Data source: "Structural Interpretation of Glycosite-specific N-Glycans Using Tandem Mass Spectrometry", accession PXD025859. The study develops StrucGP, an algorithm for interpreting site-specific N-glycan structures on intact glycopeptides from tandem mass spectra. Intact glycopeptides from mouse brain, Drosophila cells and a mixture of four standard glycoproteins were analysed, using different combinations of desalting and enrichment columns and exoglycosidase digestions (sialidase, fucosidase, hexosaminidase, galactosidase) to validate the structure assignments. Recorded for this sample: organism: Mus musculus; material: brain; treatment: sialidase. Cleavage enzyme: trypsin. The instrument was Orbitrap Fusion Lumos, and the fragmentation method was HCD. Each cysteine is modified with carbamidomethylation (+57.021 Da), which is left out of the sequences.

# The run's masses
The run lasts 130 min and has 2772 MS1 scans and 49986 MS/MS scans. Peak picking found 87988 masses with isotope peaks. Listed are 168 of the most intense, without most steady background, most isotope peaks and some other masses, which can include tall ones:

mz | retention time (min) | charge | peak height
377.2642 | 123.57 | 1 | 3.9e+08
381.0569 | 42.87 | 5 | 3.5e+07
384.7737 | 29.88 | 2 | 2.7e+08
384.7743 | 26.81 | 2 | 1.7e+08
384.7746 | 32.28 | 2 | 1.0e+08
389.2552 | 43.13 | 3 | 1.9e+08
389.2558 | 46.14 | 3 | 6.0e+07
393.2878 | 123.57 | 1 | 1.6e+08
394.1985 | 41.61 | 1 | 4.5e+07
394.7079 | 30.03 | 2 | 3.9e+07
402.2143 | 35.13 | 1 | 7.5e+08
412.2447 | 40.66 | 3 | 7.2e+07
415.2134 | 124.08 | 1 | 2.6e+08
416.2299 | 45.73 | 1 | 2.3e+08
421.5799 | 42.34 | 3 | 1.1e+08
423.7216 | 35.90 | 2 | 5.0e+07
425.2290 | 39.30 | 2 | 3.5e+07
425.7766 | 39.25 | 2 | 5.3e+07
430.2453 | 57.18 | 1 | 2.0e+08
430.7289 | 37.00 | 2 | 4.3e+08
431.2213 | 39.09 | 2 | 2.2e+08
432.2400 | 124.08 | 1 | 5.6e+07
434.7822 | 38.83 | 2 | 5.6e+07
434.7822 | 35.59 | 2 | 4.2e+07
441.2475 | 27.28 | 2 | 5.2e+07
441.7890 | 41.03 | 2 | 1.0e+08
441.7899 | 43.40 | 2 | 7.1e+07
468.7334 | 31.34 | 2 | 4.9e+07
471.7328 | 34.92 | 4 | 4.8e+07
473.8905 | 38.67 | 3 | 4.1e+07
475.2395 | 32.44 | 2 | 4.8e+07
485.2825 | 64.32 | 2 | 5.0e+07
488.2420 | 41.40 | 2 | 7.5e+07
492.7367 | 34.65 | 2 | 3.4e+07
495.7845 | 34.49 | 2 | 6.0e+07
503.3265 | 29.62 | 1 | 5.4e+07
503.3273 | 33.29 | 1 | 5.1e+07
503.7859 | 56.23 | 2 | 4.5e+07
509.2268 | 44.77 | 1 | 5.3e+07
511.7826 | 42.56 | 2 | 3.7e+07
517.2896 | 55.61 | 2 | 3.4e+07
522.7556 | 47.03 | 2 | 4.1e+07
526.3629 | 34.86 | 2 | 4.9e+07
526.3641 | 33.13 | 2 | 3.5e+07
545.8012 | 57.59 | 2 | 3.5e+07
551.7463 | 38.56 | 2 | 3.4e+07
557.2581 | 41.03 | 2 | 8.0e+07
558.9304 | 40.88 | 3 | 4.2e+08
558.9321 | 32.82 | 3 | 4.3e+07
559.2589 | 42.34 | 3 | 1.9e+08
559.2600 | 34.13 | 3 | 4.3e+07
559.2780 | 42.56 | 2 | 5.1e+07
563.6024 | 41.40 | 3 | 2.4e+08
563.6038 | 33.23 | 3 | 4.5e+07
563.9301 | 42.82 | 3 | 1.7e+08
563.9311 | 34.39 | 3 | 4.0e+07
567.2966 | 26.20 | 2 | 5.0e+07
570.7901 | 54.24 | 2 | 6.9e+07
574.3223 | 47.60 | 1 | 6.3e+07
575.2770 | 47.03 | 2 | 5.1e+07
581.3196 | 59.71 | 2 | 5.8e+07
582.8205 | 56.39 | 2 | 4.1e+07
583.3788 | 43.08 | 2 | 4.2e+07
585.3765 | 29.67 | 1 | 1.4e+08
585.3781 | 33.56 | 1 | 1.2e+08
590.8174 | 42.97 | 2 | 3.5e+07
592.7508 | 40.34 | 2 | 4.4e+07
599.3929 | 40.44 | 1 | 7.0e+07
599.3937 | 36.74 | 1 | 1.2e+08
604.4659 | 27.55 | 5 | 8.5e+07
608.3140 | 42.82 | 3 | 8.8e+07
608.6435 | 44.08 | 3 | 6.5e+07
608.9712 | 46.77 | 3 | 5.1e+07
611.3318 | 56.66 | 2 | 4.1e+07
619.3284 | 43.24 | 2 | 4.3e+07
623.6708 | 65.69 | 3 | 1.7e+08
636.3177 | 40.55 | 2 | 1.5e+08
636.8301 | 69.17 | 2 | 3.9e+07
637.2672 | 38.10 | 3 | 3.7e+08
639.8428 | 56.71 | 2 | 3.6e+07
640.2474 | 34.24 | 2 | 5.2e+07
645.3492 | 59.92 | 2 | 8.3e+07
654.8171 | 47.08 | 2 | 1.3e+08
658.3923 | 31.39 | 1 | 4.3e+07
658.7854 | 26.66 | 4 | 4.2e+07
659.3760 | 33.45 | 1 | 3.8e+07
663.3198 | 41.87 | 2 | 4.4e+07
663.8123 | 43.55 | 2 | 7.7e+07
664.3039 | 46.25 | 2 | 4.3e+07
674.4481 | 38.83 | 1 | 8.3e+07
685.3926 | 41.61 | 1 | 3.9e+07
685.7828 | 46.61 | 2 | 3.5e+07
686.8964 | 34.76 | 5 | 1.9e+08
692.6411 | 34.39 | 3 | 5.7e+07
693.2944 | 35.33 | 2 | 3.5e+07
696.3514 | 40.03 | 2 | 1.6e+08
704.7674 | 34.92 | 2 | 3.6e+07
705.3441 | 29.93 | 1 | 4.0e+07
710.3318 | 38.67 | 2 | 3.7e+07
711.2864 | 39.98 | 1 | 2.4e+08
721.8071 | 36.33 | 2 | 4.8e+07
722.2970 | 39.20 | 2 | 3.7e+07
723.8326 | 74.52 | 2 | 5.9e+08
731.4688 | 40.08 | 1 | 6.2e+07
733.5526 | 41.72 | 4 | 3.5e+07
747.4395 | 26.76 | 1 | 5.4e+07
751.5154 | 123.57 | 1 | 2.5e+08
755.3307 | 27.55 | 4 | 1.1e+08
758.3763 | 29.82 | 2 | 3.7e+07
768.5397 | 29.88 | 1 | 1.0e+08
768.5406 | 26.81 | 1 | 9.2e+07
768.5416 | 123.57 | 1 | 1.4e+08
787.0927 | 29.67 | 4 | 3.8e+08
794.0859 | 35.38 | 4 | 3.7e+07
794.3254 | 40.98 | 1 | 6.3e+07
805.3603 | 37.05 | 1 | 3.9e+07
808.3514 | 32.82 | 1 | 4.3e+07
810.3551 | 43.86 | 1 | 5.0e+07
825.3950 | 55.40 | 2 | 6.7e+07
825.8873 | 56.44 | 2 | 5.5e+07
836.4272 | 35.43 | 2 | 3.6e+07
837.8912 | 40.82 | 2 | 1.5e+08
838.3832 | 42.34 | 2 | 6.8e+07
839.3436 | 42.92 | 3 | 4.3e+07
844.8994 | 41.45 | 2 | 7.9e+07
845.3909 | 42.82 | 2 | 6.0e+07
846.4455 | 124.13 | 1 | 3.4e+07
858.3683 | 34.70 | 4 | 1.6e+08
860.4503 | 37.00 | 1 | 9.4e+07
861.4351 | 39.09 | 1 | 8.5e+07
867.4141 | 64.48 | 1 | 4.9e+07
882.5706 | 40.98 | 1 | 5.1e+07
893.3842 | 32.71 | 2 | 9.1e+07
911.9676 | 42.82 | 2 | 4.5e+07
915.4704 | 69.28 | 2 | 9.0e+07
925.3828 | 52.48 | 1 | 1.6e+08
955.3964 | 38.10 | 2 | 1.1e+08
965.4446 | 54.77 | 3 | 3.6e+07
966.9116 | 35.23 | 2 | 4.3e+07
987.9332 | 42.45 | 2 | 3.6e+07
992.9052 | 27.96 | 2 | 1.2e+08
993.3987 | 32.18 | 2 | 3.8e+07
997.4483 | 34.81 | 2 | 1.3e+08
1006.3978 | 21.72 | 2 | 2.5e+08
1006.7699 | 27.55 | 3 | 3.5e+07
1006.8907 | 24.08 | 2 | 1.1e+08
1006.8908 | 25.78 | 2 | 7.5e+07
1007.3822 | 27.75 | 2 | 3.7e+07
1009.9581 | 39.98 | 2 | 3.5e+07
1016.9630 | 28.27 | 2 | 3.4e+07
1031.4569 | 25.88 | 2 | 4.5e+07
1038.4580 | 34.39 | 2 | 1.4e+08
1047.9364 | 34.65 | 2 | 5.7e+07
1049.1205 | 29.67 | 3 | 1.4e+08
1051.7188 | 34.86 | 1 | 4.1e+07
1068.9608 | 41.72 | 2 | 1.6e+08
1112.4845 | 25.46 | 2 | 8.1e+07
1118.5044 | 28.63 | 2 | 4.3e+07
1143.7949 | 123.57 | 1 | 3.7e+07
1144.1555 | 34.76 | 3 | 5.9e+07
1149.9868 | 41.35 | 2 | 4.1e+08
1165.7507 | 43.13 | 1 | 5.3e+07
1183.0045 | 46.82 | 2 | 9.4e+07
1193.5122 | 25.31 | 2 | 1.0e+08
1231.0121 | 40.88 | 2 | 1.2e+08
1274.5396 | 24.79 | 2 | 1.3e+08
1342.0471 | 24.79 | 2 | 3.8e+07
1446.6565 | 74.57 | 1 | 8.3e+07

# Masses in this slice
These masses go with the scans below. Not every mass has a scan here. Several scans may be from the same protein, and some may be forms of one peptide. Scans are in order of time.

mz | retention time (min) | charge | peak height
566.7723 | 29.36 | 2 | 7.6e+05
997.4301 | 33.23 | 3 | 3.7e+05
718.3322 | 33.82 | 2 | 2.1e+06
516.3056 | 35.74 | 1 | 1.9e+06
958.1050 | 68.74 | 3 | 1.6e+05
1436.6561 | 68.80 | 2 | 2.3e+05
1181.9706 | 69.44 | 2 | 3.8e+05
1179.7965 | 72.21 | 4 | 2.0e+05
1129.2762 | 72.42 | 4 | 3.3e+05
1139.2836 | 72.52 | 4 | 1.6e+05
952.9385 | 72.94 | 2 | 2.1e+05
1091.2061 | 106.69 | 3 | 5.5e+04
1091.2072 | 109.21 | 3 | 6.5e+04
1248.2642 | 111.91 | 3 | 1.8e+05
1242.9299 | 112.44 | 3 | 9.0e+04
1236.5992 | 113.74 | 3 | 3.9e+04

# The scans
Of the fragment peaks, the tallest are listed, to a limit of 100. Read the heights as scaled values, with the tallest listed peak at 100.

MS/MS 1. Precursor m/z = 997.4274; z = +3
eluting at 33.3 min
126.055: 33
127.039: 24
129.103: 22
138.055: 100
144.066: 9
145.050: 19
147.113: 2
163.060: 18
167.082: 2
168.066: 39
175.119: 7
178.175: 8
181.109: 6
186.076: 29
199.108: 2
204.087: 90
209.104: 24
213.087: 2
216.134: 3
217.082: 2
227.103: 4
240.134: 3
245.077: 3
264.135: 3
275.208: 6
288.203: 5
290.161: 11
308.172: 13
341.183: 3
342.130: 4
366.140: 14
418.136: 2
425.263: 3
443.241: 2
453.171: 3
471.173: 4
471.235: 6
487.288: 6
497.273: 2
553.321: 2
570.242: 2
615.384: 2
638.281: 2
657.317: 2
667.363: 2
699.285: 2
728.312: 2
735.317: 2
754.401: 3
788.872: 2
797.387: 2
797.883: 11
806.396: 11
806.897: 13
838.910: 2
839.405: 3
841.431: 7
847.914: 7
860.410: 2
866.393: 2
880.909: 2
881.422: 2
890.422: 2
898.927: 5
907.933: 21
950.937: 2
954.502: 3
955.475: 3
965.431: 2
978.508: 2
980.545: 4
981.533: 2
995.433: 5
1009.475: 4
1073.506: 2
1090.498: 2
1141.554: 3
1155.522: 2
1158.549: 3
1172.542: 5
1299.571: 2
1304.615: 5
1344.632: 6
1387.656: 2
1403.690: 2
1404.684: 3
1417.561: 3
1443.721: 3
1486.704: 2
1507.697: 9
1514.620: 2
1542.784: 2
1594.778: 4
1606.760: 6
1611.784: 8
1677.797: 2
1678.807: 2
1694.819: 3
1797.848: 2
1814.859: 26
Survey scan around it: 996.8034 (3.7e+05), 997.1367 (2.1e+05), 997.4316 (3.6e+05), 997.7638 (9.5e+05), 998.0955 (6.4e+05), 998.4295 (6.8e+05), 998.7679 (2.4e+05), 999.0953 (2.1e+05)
Labelled peaks: y1 = 175.119, y2 = 288.203, y3 = 425.263, y4 = 553.321, y5 = 667.363, y6 = 754.401, y7 = 841.431, y8 = 955.475, y9 = 1141.554, y10 = 1304.615, y11 = 1403.690, b2 = 209.104, b3 = 308.172, b4 = 471.235, b5 = 657.317, b3-18 = 290.161, a2 = 181.109, a4 = 443.241, HexNAc fragment oxonium = 138.055, HexNAc fragment oxonium = 144.066, HexNAc-2H2O oxonium = 168.066, HexNAc-H2O oxonium = 186.076, HexNAc oxonium = 204.087, HexHexNAc oxonium = 366.140, Y0^2 = 806.396, Y1^2 = 907.933, Y2^2 = 1009.475, Y3^2 = 1090.498, Y0 = 1611.784, Y1 = 1814.859, Y0^2+i = 806.897, y11+i = 1404.684
Assignment: HAVYWN[+1378.4757]SSNQHLR (prob. 90%)

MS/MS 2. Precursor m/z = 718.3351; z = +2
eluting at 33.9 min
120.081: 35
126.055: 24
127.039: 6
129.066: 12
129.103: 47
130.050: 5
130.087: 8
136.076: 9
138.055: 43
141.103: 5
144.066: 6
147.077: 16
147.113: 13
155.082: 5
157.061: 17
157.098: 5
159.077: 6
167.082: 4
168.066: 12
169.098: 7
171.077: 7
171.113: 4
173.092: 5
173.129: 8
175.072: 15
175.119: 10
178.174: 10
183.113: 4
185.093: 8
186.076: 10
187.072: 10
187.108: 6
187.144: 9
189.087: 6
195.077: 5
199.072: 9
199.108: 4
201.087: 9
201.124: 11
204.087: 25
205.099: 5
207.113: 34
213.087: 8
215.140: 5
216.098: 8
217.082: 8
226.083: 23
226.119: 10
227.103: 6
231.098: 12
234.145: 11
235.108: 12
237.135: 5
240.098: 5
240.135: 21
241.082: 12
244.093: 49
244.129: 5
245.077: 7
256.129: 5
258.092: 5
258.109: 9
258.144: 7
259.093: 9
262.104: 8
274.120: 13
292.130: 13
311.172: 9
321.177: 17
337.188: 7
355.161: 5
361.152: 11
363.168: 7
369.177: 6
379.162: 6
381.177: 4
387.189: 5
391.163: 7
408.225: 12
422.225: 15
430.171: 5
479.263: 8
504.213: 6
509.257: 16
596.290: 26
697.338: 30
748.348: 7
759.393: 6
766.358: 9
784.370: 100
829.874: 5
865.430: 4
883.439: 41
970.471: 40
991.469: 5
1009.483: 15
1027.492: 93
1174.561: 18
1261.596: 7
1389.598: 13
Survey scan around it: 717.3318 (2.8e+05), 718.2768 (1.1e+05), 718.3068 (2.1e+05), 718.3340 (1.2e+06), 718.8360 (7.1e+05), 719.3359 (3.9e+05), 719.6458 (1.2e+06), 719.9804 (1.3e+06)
Labelled peaks: y1 = 147.113, y2 = 234.145, y3 = 321.177, y4 = 422.225, y5 = 509.257, y6 = 596.290, y7 = 697.338, y8 = 784.370, y9 = 883.439, y10 = 970.471, y11 = 1027.492, y12 = 1174.561, y13 = 1261.596, b2 = 175.072, b3 = 262.104, y1-18 = 129.103, y1-17 = 130.087, y8-18 = 766.358, y9-18 = 865.430, y11-18 = 1009.483, b2-18 = 157.061, b3-18 = 244.093, b4-18 = 391.163, a2 = 147.077, internal SV-18 = 169.098, internal ST-18 = 171.077, internal SV = 187.108, internal ST = 189.087, internal FG = 205.099, internal SF-28 = 207.113, internal GSV-18 = 226.119, internal SF = 235.108, internal GSV = 244.129, internal SFG-18 = 274.120, internal SFG = 292.130, internal SSFG = 379.162, imm(F) = 120.081
Assignment: SSSFGSVSTSSTSSK (prob. 99%)

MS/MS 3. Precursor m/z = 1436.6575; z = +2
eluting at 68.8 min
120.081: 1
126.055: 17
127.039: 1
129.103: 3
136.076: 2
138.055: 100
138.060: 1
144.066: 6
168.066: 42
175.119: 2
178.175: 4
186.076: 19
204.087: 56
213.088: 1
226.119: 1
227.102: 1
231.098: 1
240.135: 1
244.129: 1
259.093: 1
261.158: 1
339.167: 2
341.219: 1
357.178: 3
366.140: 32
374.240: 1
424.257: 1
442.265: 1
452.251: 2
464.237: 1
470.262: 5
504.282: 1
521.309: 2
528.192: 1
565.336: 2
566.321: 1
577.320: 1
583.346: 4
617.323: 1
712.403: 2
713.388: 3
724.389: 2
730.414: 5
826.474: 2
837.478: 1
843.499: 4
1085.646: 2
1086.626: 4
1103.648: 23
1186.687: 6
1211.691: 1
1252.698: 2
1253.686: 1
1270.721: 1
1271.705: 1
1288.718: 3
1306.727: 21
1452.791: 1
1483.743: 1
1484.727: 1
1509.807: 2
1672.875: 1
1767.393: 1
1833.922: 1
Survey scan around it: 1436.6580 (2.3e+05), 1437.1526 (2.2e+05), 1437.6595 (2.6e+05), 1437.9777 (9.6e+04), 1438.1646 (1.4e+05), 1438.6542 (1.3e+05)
Labelled peaks: y2 = 261.158, y3 = 374.240, y4 = 521.309, b3 = 357.178, b4 = 470.262, b5 = 583.346, b6 = 730.414, b7 = 843.499, y1-18 = 129.103, y2-17 = 244.129, y4-17 = 504.282, b3-18 = 339.167, b4-18 = 452.251, b5-18 = 565.336, b5-17 = 566.321, b6-18 = 712.403, b6-17 = 713.388, b7-17 = 826.474, a4 = 442.265, HexNAc fragment oxonium = 138.055, HexNAc fragment oxonium = 144.066, HexNAc-2H2O oxonium = 168.066, HexNAc-H2O oxonium = 186.076, HexNAc oxonium = 204.087, HexHexNAc oxonium = 366.140, Hex2HexNAc oxonium = 528.192, Y0 = 1103.648, Y1 = 1306.727, Y1+Fuc = 1452.791, Y2 = 1509.807, Y4 = 1833.922, internal LNI = 341.219, imm(F) = 120.081
Assignment: ELNILFLNK with an N-glycan of about 1769 Da, composition not settled (prob. 90%)

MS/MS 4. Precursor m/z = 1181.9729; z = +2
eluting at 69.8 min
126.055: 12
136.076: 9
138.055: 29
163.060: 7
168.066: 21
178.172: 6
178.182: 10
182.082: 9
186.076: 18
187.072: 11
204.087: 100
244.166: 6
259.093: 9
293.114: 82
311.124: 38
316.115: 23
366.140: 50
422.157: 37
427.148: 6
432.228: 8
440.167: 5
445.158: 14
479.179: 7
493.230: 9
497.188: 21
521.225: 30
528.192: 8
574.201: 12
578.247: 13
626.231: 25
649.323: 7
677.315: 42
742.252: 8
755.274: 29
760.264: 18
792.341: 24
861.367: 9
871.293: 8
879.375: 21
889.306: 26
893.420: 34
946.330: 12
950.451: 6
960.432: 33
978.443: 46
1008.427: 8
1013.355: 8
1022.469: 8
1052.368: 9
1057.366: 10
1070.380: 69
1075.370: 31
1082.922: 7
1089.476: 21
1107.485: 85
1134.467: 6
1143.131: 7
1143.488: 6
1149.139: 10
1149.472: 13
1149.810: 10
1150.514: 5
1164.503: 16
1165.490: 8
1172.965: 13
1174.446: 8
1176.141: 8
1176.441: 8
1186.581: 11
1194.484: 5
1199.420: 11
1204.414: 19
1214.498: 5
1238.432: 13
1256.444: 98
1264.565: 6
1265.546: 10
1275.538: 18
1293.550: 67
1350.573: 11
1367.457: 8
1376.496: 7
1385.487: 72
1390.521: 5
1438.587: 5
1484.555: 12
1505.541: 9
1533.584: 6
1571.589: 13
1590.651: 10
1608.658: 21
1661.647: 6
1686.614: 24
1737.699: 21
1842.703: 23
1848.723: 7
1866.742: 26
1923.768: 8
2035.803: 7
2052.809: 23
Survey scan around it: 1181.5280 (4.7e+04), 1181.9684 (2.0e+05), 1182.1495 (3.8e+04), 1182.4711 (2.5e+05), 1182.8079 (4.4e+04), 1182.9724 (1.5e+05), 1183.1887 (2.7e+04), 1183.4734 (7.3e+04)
Labelled peaks: y1 = 182.082, y2 = 311.124, y3 = 440.167, y4 = 497.188, y5 = 626.231, y6 = 755.274, y9 = 1070.380, y11 = 1256.444, b10 = 1107.485, b12 = 1293.550, b15 = 1608.658, b16 = 1737.699, b17 = 1866.742, b18 = 1923.768, b19 = 2052.809, y2-18 = 293.114, y3-18 = 422.157, y4-18 = 479.179, y9-18 = 1052.368, y11-18 = 1238.432, b10-18 = 1089.476, b12-18 = 1275.538, b15-18 = 1590.651, b17-18 = 1848.723, precursor-18^2 = 1172.965, internal EG = 187.072, internal EE = 259.093, internal EGE = 316.115, internal EGEE = 445.158, internal YEEV = 521.225, imm(Y) = 136.076
Assignment: DYEEVAVDSVEGEGEEEGEEY (prob. 80%); else DYEEVAVDSVGEEGEEEGEEY (prob. 10%)

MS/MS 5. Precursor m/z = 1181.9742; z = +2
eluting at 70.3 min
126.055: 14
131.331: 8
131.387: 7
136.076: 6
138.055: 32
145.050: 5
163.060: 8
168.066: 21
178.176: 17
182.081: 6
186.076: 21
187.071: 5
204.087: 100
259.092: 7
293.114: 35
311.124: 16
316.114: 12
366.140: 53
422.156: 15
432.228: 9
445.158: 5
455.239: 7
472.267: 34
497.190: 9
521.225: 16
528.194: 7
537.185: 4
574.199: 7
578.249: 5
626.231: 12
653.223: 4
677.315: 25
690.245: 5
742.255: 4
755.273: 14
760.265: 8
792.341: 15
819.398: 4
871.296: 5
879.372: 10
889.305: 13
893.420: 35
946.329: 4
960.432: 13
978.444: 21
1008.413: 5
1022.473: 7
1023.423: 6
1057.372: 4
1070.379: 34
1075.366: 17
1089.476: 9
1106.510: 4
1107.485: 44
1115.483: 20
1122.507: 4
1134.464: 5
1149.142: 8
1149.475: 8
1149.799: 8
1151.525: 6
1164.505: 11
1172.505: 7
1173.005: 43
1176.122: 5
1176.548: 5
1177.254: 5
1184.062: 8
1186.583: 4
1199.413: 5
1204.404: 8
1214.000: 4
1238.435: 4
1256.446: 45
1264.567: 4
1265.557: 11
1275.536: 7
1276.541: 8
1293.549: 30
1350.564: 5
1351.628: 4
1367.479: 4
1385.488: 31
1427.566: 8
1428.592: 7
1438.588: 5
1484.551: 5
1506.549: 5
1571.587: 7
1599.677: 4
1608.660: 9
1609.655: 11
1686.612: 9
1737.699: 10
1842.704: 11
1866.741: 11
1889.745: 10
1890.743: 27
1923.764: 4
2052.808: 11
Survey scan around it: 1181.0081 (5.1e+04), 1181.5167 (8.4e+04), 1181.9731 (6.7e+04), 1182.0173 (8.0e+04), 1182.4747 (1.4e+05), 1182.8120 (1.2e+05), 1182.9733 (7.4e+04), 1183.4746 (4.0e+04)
Labelled peaks: y1 = 182.081, y2 = 311.124, y4 = 497.190, y5 = 626.231, y6 = 755.273, y9 = 1070.379, y11 = 1256.446, b4 = 537.185, b9 = 1008.413, b10 = 1107.485, b12 = 1293.549, b15 = 1608.660, b16 = 1737.699, b17 = 1866.741, b18 = 1923.764, b19 = 2052.808, y2-18 = 293.114, y3-18 = 422.156, y11-18 = 1238.435, b10-18 = 1089.476, b12-18 = 1275.536, a12 = 1265.557, internal EGE = 316.114, internal EGEE = 445.158, internal YEEV = 521.225, imm(Y) = 136.076, b12-18+i = 1276.541, b15+i = 1609.655
Assignment: DYEEVAVDSVEGEGEEEGEEY (prob. 95%)

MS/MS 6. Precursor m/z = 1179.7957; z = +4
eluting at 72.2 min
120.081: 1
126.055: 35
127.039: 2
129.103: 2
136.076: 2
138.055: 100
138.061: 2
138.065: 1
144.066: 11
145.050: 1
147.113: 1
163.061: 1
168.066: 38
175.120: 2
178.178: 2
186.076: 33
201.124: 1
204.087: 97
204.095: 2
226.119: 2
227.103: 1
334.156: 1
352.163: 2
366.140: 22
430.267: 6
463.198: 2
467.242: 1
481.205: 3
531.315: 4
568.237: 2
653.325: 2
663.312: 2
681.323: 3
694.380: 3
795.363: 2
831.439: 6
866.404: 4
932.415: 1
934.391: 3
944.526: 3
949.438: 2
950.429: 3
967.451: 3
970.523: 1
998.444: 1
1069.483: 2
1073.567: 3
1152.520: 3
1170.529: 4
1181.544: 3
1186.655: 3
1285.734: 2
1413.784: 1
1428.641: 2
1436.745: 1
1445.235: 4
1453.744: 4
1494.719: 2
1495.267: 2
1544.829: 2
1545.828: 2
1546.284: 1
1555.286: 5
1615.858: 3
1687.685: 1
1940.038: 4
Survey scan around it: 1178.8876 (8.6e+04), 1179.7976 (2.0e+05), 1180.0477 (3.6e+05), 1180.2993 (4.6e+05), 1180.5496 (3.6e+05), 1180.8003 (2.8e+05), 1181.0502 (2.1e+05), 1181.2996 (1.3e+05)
Labelled peaks: y1 = 147.113, y4 = 430.267, y5 = 531.315, y6 = 694.380, y7 = 831.439, y8 = 944.526, y9 = 1073.567, y10 = 1186.655, y12 = 1413.784, y13 = 1544.829, y14 = 1615.858, y17 = 1940.038, y17^2 = 970.523, b3 = 352.163, b4 = 481.205, b5 = 568.237, b6 = 681.323, b7 = 795.363, b8 = 866.404, b9 = 967.451, y1-18 = 129.103, b3-18 = 334.156, b4-18 = 463.198, b6-18 = 663.312, b9-18 = 949.438, b9-17 = 950.429, a6 = 653.325, HexNAc fragment oxonium = 138.055, HexNAc fragment oxonium = 144.066, HexNAc-2H2O oxonium = 168.066, HexNAc-H2O oxonium = 186.076, HexNAc oxonium = 204.087, HexHexNAc oxonium = 366.140, Y0^2 = 1453.744, Y1^2 = 1555.286, internal SL = 201.124, internal PQ = 226.119, imm(Y) = 136.076, y13+i = 1545.828
Assignment: VDHESLNATPQVAMQVLEIHYTPSVK plus an N-glycan near 1810 Da; its composition is open (prob. 90%)

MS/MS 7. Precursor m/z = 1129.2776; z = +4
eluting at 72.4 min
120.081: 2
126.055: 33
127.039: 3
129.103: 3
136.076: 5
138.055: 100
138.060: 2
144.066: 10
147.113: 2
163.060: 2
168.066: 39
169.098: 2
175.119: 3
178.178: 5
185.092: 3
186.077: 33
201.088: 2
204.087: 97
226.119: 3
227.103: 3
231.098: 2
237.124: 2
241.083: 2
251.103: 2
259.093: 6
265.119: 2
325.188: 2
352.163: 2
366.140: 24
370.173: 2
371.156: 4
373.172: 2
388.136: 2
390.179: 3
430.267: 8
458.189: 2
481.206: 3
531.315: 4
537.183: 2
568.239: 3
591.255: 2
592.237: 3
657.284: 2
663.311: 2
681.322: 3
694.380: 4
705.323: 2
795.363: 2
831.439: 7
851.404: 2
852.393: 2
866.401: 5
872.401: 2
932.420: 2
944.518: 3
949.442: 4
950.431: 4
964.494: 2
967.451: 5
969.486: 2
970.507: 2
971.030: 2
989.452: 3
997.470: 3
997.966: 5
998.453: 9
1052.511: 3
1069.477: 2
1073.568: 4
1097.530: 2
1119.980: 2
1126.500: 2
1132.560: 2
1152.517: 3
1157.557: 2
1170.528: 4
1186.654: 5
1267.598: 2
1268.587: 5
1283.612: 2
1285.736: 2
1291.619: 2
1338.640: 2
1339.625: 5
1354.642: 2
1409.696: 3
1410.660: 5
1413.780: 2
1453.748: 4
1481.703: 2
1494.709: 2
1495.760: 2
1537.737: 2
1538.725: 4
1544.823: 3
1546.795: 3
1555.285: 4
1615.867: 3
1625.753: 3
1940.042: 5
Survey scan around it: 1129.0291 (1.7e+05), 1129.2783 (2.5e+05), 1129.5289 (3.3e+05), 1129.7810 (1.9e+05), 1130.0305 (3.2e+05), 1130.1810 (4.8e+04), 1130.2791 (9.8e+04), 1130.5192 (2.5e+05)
Labelled peaks: y1 = 147.113, y4 = 430.267, y5 = 531.315, y6 = 694.380, y7 = 831.439, y8 = 944.518, y9 = 1073.568, y10 = 1186.654, y12 = 1413.780, y13 = 1544.823, y14 = 1615.867, y17 = 1940.042, b3 = 352.163, b4 = 481.206, b5 = 568.239, b6 = 681.322, b7 = 795.363, b8 = 866.401, b9 = 967.451, b12 = 1291.619, y1-18 = 129.103, b6-18 = 663.311, b9-18 = 949.442, b9-17 = 950.431, HexNAc fragment oxonium = 138.055, HexNAc fragment oxonium = 144.066, HexNAc-2H2O oxonium = 168.066, HexNAc-H2O oxonium = 186.077, HexNAc oxonium = 204.087, HexHexNAc oxonium = 366.140, Y0^2 = 1453.748, Y1^2 = 1555.285, internal PS = 185.092, internal PQ = 226.119, internal YT-28 = 237.124, internal YT = 265.119, internal PQV = 325.188, imm(Y) = 136.076
Assignment: VDHESLNATPQVAMQVLEIHYTPSVK plus an N-glycan near 1607 Da; its composition is open, taking the precursor as the M+1 isotope peak (prob. 90%)

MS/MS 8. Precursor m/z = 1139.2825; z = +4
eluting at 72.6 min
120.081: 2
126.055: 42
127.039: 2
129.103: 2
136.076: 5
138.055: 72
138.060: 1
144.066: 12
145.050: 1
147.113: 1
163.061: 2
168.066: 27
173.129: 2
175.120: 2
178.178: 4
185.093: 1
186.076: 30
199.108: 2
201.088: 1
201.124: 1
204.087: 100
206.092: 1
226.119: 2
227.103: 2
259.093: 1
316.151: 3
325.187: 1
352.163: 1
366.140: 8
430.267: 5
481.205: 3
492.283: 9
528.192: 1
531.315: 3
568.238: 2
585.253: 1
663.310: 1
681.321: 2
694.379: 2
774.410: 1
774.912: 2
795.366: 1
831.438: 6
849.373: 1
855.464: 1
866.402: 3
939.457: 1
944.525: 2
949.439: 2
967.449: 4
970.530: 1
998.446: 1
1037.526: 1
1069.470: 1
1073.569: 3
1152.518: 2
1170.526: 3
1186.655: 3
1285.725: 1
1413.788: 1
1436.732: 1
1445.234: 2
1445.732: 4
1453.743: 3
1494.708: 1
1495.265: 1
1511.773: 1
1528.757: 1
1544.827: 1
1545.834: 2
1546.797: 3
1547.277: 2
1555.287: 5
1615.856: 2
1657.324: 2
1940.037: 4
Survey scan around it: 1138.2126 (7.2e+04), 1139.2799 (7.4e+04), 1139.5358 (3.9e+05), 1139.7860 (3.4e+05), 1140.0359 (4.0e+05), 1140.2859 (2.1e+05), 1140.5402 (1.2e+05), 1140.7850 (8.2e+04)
Labelled peaks: y1 = 147.113, y4 = 430.267, y5 = 531.315, y6 = 694.379, y7 = 831.438, y8 = 944.525, y9 = 1073.569, y10 = 1186.655, y11 = 1285.725, y12 = 1413.788, y13 = 1544.827, y14 = 1615.856, y17 = 1940.037, y17^2 = 970.530, b3 = 352.163, b4 = 481.205, b5 = 568.238, b6 = 681.321, b7 = 795.366, b8 = 866.402, b9 = 967.449, y1-18 = 129.103, b6-18 = 663.310, b8-17 = 849.373, b9-18 = 949.439, a9 = 939.457, HexNAc fragment oxonium = 138.055, HexNAc fragment oxonium = 144.066, HexNAc-2H2O oxonium = 168.066, HexNAc-H2O oxonium = 186.076, HexNAc oxonium = 204.087, HexHexNAc oxonium = 366.140, Hex2HexNAc oxonium = 528.192, Y0^2 = 1453.743, Y1^2 = 1555.287, internal SL-28 = 173.129, internal PS = 185.093, internal TP = 199.108, internal SL = 201.124, internal PQ = 226.119, internal PQV = 325.187, imm(Y) = 136.076, y13+i = 1545.834
Assignment: VDHESLNATPQVAMQVLEIHYTPSVK with an N-glycan of about 1648 Da, composition not settled (prob. 90%)

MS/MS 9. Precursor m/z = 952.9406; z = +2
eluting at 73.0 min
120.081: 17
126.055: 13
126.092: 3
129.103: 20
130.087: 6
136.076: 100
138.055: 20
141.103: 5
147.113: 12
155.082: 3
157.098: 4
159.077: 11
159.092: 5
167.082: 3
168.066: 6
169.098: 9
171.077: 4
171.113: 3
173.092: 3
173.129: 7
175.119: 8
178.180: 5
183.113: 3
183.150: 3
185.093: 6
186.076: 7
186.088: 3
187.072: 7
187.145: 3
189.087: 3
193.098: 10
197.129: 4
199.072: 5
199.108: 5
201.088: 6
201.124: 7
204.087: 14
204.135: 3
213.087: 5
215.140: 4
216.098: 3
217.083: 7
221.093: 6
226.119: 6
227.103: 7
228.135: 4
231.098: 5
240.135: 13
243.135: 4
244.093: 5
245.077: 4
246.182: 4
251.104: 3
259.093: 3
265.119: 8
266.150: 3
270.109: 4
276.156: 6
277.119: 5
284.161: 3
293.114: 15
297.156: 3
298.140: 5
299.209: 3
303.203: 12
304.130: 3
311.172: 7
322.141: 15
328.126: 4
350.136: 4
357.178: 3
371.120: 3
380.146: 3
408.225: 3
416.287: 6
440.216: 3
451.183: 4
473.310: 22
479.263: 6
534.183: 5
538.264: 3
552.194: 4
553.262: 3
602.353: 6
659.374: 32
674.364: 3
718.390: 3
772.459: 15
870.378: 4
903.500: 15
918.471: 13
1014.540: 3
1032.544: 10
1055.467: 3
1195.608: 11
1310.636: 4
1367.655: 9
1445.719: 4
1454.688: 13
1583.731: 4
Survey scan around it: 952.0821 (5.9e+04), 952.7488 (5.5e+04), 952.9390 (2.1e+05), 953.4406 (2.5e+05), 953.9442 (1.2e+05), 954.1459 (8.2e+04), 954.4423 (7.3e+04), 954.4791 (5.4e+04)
Labelled peaks: y1 = 147.113, y2 = 246.182, y3 = 303.203, y4 = 416.287, y5 = 473.310, y6 = 602.353, y7 = 659.374, y8 = 772.459, y9 = 903.500, y10 = 1032.544, y11 = 1195.608, y12 = 1310.636, y13 = 1367.655, y14 = 1454.688, y15 = 1583.731, b2 = 159.077, b3 = 322.141, b4 = 451.183, y1-18 = 129.103, y1-17 = 130.087, y10-18 = 1014.540, b3-18 = 304.130, internal GV = 157.098, internal LG = 171.113, internal GE = 187.072, internal ES-28 = 189.087, internal GY-28 = 193.098, internal ES-18 = 199.072, internal ES = 217.083, internal GY = 221.093, internal GLG = 228.135, internal GEG = 244.093, internal YE-28 = 265.119, internal YE = 293.114, internal GYE = 350.136, internal LGEG = 357.178, internal YES = 380.146, imm(Y) = 136.076
Assignment: TGYESGDYEMLGEGLGVK (prob. 99%)

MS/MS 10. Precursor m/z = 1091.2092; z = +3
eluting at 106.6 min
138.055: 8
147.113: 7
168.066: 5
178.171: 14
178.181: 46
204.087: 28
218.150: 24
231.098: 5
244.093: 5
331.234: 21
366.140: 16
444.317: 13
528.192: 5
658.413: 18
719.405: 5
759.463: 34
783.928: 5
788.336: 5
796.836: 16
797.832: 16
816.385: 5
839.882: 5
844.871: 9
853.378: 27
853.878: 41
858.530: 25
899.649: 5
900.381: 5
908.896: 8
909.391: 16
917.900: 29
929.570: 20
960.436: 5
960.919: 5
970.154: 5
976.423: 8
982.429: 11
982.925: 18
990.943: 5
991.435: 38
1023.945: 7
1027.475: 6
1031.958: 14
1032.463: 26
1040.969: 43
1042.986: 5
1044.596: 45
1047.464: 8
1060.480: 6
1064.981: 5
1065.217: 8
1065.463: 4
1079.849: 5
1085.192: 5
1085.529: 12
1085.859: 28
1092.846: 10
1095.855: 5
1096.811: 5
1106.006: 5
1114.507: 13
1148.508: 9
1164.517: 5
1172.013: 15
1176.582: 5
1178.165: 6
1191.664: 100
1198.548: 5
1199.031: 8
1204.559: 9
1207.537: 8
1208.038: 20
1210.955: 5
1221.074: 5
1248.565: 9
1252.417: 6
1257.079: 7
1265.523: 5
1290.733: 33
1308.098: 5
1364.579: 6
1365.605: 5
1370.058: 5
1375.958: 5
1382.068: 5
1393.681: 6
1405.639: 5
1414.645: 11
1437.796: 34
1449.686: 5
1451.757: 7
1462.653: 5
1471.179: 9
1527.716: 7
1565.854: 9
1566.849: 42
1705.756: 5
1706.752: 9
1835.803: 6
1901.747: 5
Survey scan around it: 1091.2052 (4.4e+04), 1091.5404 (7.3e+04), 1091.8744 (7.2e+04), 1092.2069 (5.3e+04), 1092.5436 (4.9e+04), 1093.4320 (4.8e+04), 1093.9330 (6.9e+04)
Labelled peaks: y1 = 147.113, y2 = 218.150, y3 = 331.234, y4 = 444.317, y6 = 658.413, y7 = 759.463, y8 = 858.530, y9 = 929.570, y10 = 1044.596, y11 = 1191.664, y12 = 1290.733, y13 = 1437.796, y13^2 = 719.405, y14 = 1566.849, y14^2 = 783.928, b7 = 816.385, b8 = 976.423, b9 = 1047.464, b10 = 1148.508, b12 = 1364.579, b14^2 = 796.836, b15 = 1705.756, b15^2 = 853.378, b16^2 = 917.900, b17^2 = 991.435, b18^2 = 1040.969, b19^2 = 1114.507, b20^2 = 1172.013, b21^2 = 1207.537, b22^2 = 1257.079, b25^2 = 1414.645, b26^2 = 1471.179, b27^2 = 1527.716, b15-17^2 = 844.871, b16-18^2 = 908.896, b16-17^2 = 909.391, b17-18^2 = 982.429, b17-17^2 = 982.925, b18-18^2 = 1031.958, b18-17^2 = 1032.463, b21-17^2 = 1199.031, b22-17^2 = 1248.565, b25-18^2 = 1405.639, precursor-18^3 = 1085.192, precursor-17^3 = 1085.529, b15^2+i = 853.878, precursor-17^3+i = 1085.859, b21^2+i = 1208.038, b15+i = 1706.752
Assignment: EVYSHVTCATDTNNIQ[+0.9840]FVFDAVTDVIIAK (prob. 98%)

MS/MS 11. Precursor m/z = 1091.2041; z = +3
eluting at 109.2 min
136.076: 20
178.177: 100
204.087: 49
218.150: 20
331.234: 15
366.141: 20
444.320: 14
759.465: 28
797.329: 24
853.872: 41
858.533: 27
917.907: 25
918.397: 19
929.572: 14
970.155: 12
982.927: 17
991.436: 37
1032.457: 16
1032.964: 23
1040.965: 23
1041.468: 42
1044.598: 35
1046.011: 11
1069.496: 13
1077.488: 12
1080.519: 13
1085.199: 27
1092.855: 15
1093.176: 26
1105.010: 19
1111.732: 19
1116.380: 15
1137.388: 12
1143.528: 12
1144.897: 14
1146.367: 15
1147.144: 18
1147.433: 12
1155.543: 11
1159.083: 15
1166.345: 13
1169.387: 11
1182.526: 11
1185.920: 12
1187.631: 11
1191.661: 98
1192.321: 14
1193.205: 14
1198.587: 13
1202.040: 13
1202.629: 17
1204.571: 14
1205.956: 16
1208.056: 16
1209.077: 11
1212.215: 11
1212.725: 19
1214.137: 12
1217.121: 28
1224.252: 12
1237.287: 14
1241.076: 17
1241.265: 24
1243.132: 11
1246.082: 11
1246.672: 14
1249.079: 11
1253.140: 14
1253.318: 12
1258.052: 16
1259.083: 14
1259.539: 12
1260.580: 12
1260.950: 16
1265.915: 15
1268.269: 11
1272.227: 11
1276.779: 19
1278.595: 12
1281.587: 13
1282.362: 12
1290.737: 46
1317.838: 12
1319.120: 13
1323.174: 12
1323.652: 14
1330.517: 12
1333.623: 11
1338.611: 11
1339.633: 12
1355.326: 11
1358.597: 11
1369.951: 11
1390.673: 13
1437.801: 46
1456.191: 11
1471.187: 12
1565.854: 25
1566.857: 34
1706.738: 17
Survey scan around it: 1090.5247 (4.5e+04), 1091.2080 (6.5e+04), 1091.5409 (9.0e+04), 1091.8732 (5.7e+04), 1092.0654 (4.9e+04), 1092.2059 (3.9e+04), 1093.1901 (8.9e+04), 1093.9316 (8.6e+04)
Same precursor as scan 10, but 3 min later. A modification may sit on another residue here, which would move the fragments between the two sites. Shared peaks include scan 10's y4, y7, y8, y9, y10, y11, y12 and y13.
Labelled peaks: y2 = 218.150, y3 = 331.234, y4 = 444.320, y7 = 759.465, y8 = 858.533, y9 = 929.572, y10 = 1044.598, y11 = 1191.661, y12 = 1290.737, y13 = 1437.801, y14 = 1565.854, b14^2 = 797.329, b15 = 1706.738, b15^2 = 853.872, b16^2 = 917.907, b17^2 = 991.436, b18^2 = 1040.965, b26^2 = 1471.187, b17-17^2 = 982.927, b18-17^2 = 1032.457, precursor-18^3 = 1085.199, imm(Y) = 136.076, b18-17^2+i = 1032.964, b18^2+i = 1041.468, y14+i = 1566.857
Assignment: EVYSHVTCATDTN[+0.9840]NIQFVFDAVTDVIIAK (prob. 55%); else EVYSHVTCATDTNN[+0.9840]IQFVFDAVTDVIIAK (prob. 25%)

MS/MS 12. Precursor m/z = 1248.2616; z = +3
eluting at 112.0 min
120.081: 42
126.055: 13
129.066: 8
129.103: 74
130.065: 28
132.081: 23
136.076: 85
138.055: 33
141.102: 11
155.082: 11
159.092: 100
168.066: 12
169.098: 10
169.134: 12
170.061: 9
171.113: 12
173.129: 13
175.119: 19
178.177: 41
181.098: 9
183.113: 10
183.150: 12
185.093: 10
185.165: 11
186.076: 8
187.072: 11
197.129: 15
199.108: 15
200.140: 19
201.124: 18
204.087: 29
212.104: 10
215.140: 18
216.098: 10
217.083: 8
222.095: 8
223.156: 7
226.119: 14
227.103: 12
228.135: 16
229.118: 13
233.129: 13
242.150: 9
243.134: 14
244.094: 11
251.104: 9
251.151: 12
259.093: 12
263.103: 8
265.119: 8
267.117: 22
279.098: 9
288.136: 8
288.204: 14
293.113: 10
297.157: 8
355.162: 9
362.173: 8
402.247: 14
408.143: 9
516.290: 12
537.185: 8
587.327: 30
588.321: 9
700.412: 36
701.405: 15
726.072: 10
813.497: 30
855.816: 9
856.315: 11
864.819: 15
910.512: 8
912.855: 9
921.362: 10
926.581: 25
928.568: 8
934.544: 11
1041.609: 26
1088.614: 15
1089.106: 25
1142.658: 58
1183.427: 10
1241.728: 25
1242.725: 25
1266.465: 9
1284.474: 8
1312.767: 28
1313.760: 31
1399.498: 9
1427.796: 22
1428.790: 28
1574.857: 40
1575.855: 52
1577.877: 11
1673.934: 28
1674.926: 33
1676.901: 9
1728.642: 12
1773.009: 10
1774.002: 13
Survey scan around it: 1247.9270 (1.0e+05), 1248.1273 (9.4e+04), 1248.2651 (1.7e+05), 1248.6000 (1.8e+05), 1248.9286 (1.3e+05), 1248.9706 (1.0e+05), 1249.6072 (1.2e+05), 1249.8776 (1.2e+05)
Labelled peaks: -
Assignment: unknown

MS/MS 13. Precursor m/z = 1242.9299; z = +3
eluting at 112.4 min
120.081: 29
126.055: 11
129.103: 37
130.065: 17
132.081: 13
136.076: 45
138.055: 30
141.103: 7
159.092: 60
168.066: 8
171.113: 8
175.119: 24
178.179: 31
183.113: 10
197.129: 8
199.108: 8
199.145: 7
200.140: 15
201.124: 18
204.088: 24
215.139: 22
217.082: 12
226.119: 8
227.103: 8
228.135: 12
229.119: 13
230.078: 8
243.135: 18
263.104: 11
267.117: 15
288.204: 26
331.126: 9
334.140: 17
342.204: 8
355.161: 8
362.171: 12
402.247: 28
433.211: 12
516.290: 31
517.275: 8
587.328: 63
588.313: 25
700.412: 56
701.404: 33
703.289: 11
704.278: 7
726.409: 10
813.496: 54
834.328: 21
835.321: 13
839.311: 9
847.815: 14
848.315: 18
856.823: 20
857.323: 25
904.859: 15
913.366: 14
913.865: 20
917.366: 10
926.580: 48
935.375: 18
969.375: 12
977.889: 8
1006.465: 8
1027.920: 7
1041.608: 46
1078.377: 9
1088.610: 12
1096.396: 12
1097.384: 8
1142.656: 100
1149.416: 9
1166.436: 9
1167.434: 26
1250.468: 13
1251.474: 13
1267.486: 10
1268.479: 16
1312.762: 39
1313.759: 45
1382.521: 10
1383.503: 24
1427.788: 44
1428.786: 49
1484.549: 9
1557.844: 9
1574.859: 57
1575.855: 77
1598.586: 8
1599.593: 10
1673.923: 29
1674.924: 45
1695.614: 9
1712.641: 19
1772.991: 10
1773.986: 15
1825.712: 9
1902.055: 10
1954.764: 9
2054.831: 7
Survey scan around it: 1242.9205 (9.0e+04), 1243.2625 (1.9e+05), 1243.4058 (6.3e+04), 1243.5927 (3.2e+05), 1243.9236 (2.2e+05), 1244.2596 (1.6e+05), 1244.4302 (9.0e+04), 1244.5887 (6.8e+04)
Labelled peaks: -
Assignment: unidentified

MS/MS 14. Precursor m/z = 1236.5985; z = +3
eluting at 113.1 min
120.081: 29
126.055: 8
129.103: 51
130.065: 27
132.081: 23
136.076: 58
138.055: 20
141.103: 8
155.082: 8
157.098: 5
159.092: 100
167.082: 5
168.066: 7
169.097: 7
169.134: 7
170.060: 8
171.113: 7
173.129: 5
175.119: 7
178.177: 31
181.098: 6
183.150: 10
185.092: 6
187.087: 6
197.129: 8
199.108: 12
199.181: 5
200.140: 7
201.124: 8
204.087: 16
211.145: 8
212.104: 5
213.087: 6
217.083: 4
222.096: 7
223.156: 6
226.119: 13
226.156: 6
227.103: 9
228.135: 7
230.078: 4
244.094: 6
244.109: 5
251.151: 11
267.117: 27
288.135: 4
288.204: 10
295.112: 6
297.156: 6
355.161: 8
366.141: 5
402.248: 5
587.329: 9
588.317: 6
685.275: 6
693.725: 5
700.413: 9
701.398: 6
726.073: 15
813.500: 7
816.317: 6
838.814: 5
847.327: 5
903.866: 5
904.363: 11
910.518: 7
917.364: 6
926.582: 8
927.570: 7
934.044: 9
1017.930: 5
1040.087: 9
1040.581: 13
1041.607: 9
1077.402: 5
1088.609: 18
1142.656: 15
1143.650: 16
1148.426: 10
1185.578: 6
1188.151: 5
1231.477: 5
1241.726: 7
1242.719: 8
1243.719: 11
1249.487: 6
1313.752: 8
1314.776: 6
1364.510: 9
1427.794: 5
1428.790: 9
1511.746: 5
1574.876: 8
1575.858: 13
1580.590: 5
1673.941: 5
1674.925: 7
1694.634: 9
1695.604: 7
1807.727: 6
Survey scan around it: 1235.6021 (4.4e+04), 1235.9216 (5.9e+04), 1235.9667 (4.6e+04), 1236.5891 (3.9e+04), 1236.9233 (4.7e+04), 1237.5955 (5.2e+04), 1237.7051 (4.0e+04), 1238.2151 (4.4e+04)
Labelled peaks: y1 = 175.119, y2 = 288.204, y3 = 402.248, y5 = 587.329, y6 = 700.413, y7 = 813.500, y8 = 926.582, y9 = 1041.607, y10 = 1142.656, y11 = 1241.726, y13 = 1427.794, y14 = 1574.876, y15 = 1673.941, b13 = 1580.590, b14 = 1694.634, b15 = 1807.727, b15^2 = 904.363, b17^2 = 1017.930, b5-18 = 685.275, b6-18 = 816.317, b7-18 = 917.364, b8-18 = 1077.402, b9-18 = 1148.426, b10-18 = 1249.487, b11-18 = 1364.510, b14-18^2 = 838.814, imm(F) = 120.081, imm(Y) = 136.076, y11+i = 1242.719, y11+2i = 1243.719, y13+i = 1428.790
Assignment: EIYCHMTCATDTN[-17.0265]NIQVVFDAVTDIIIANNLR (prob. 50%); else EIYCHMTCATDTNN[-17.0265]IQVVFDAVTDIIIANNLR (prob. 20%)

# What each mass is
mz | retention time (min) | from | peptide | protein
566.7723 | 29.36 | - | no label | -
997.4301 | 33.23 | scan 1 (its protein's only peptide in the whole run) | HAVYWN[+1378.4757]SSNQHLR | Efna3 (rests on one peptide)
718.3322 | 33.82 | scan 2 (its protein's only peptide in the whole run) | SSSFGSVSTSSTSSK | Snx16 (rests on one peptide)
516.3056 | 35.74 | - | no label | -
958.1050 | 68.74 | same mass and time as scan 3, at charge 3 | ELNILFLNK with an N-glycan of about 1769 Da, composition not settled | Cadm2
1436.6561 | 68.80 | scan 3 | ELNILFLNK, glycosylated (about 1769 Da of glycan, composition uncertain) | Cadm2
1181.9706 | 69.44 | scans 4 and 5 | DYEEVAVDSVEGEGEEEGEEY | Tubulin alpha chain (A0A3Q1LUJ2)
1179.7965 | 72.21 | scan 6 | VDHESLNATPQVAMQVLEIHYTPSVK, glycosylated (about 1810 Da of glycan, composition uncertain) | Cadm2
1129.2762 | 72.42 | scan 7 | VDHESLNATPQVAMQVLEIHYTPSVK with an N-glycan of about 1607 Da, composition not settled, taking the precursor as the M+1 isotope peak | Cadm2
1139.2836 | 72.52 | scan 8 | VDHESLNATPQVAMQVLEIHYTPSVK with an N-glycan of about 1648 Da, composition not settled | Cadm2
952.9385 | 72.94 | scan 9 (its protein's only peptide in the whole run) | TGYESGDYEMLGEGLGVK | Dctn2 (rests on one peptide)
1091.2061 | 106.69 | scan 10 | EVYSHVTCATDTNNIQ[+0.9840]FVFDAVTDVIIAK | a variant or close relative of Gnao1
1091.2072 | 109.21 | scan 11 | EVYSHVTCATDTN[+0.9840]NIQFVFDAVTDVIIAK (uncertain) | a variant or close relative of Gnao1, if the peptide is right
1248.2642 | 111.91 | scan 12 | no label | -
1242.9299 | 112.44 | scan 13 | no label | -
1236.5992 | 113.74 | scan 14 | EIYCHMTCATDTN[-17.0265]NIQVVFDAVTDIIIANNLR (uncertain) | Gnao1, if the peptide is right

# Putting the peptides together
- Scans 3, 6, 7 and 8: 2 peptides of Cell adhesion molecule 2 (Cadm2, Q8BLQ9). These scans cover residues 205-230 and 280-288 of its 435 residues.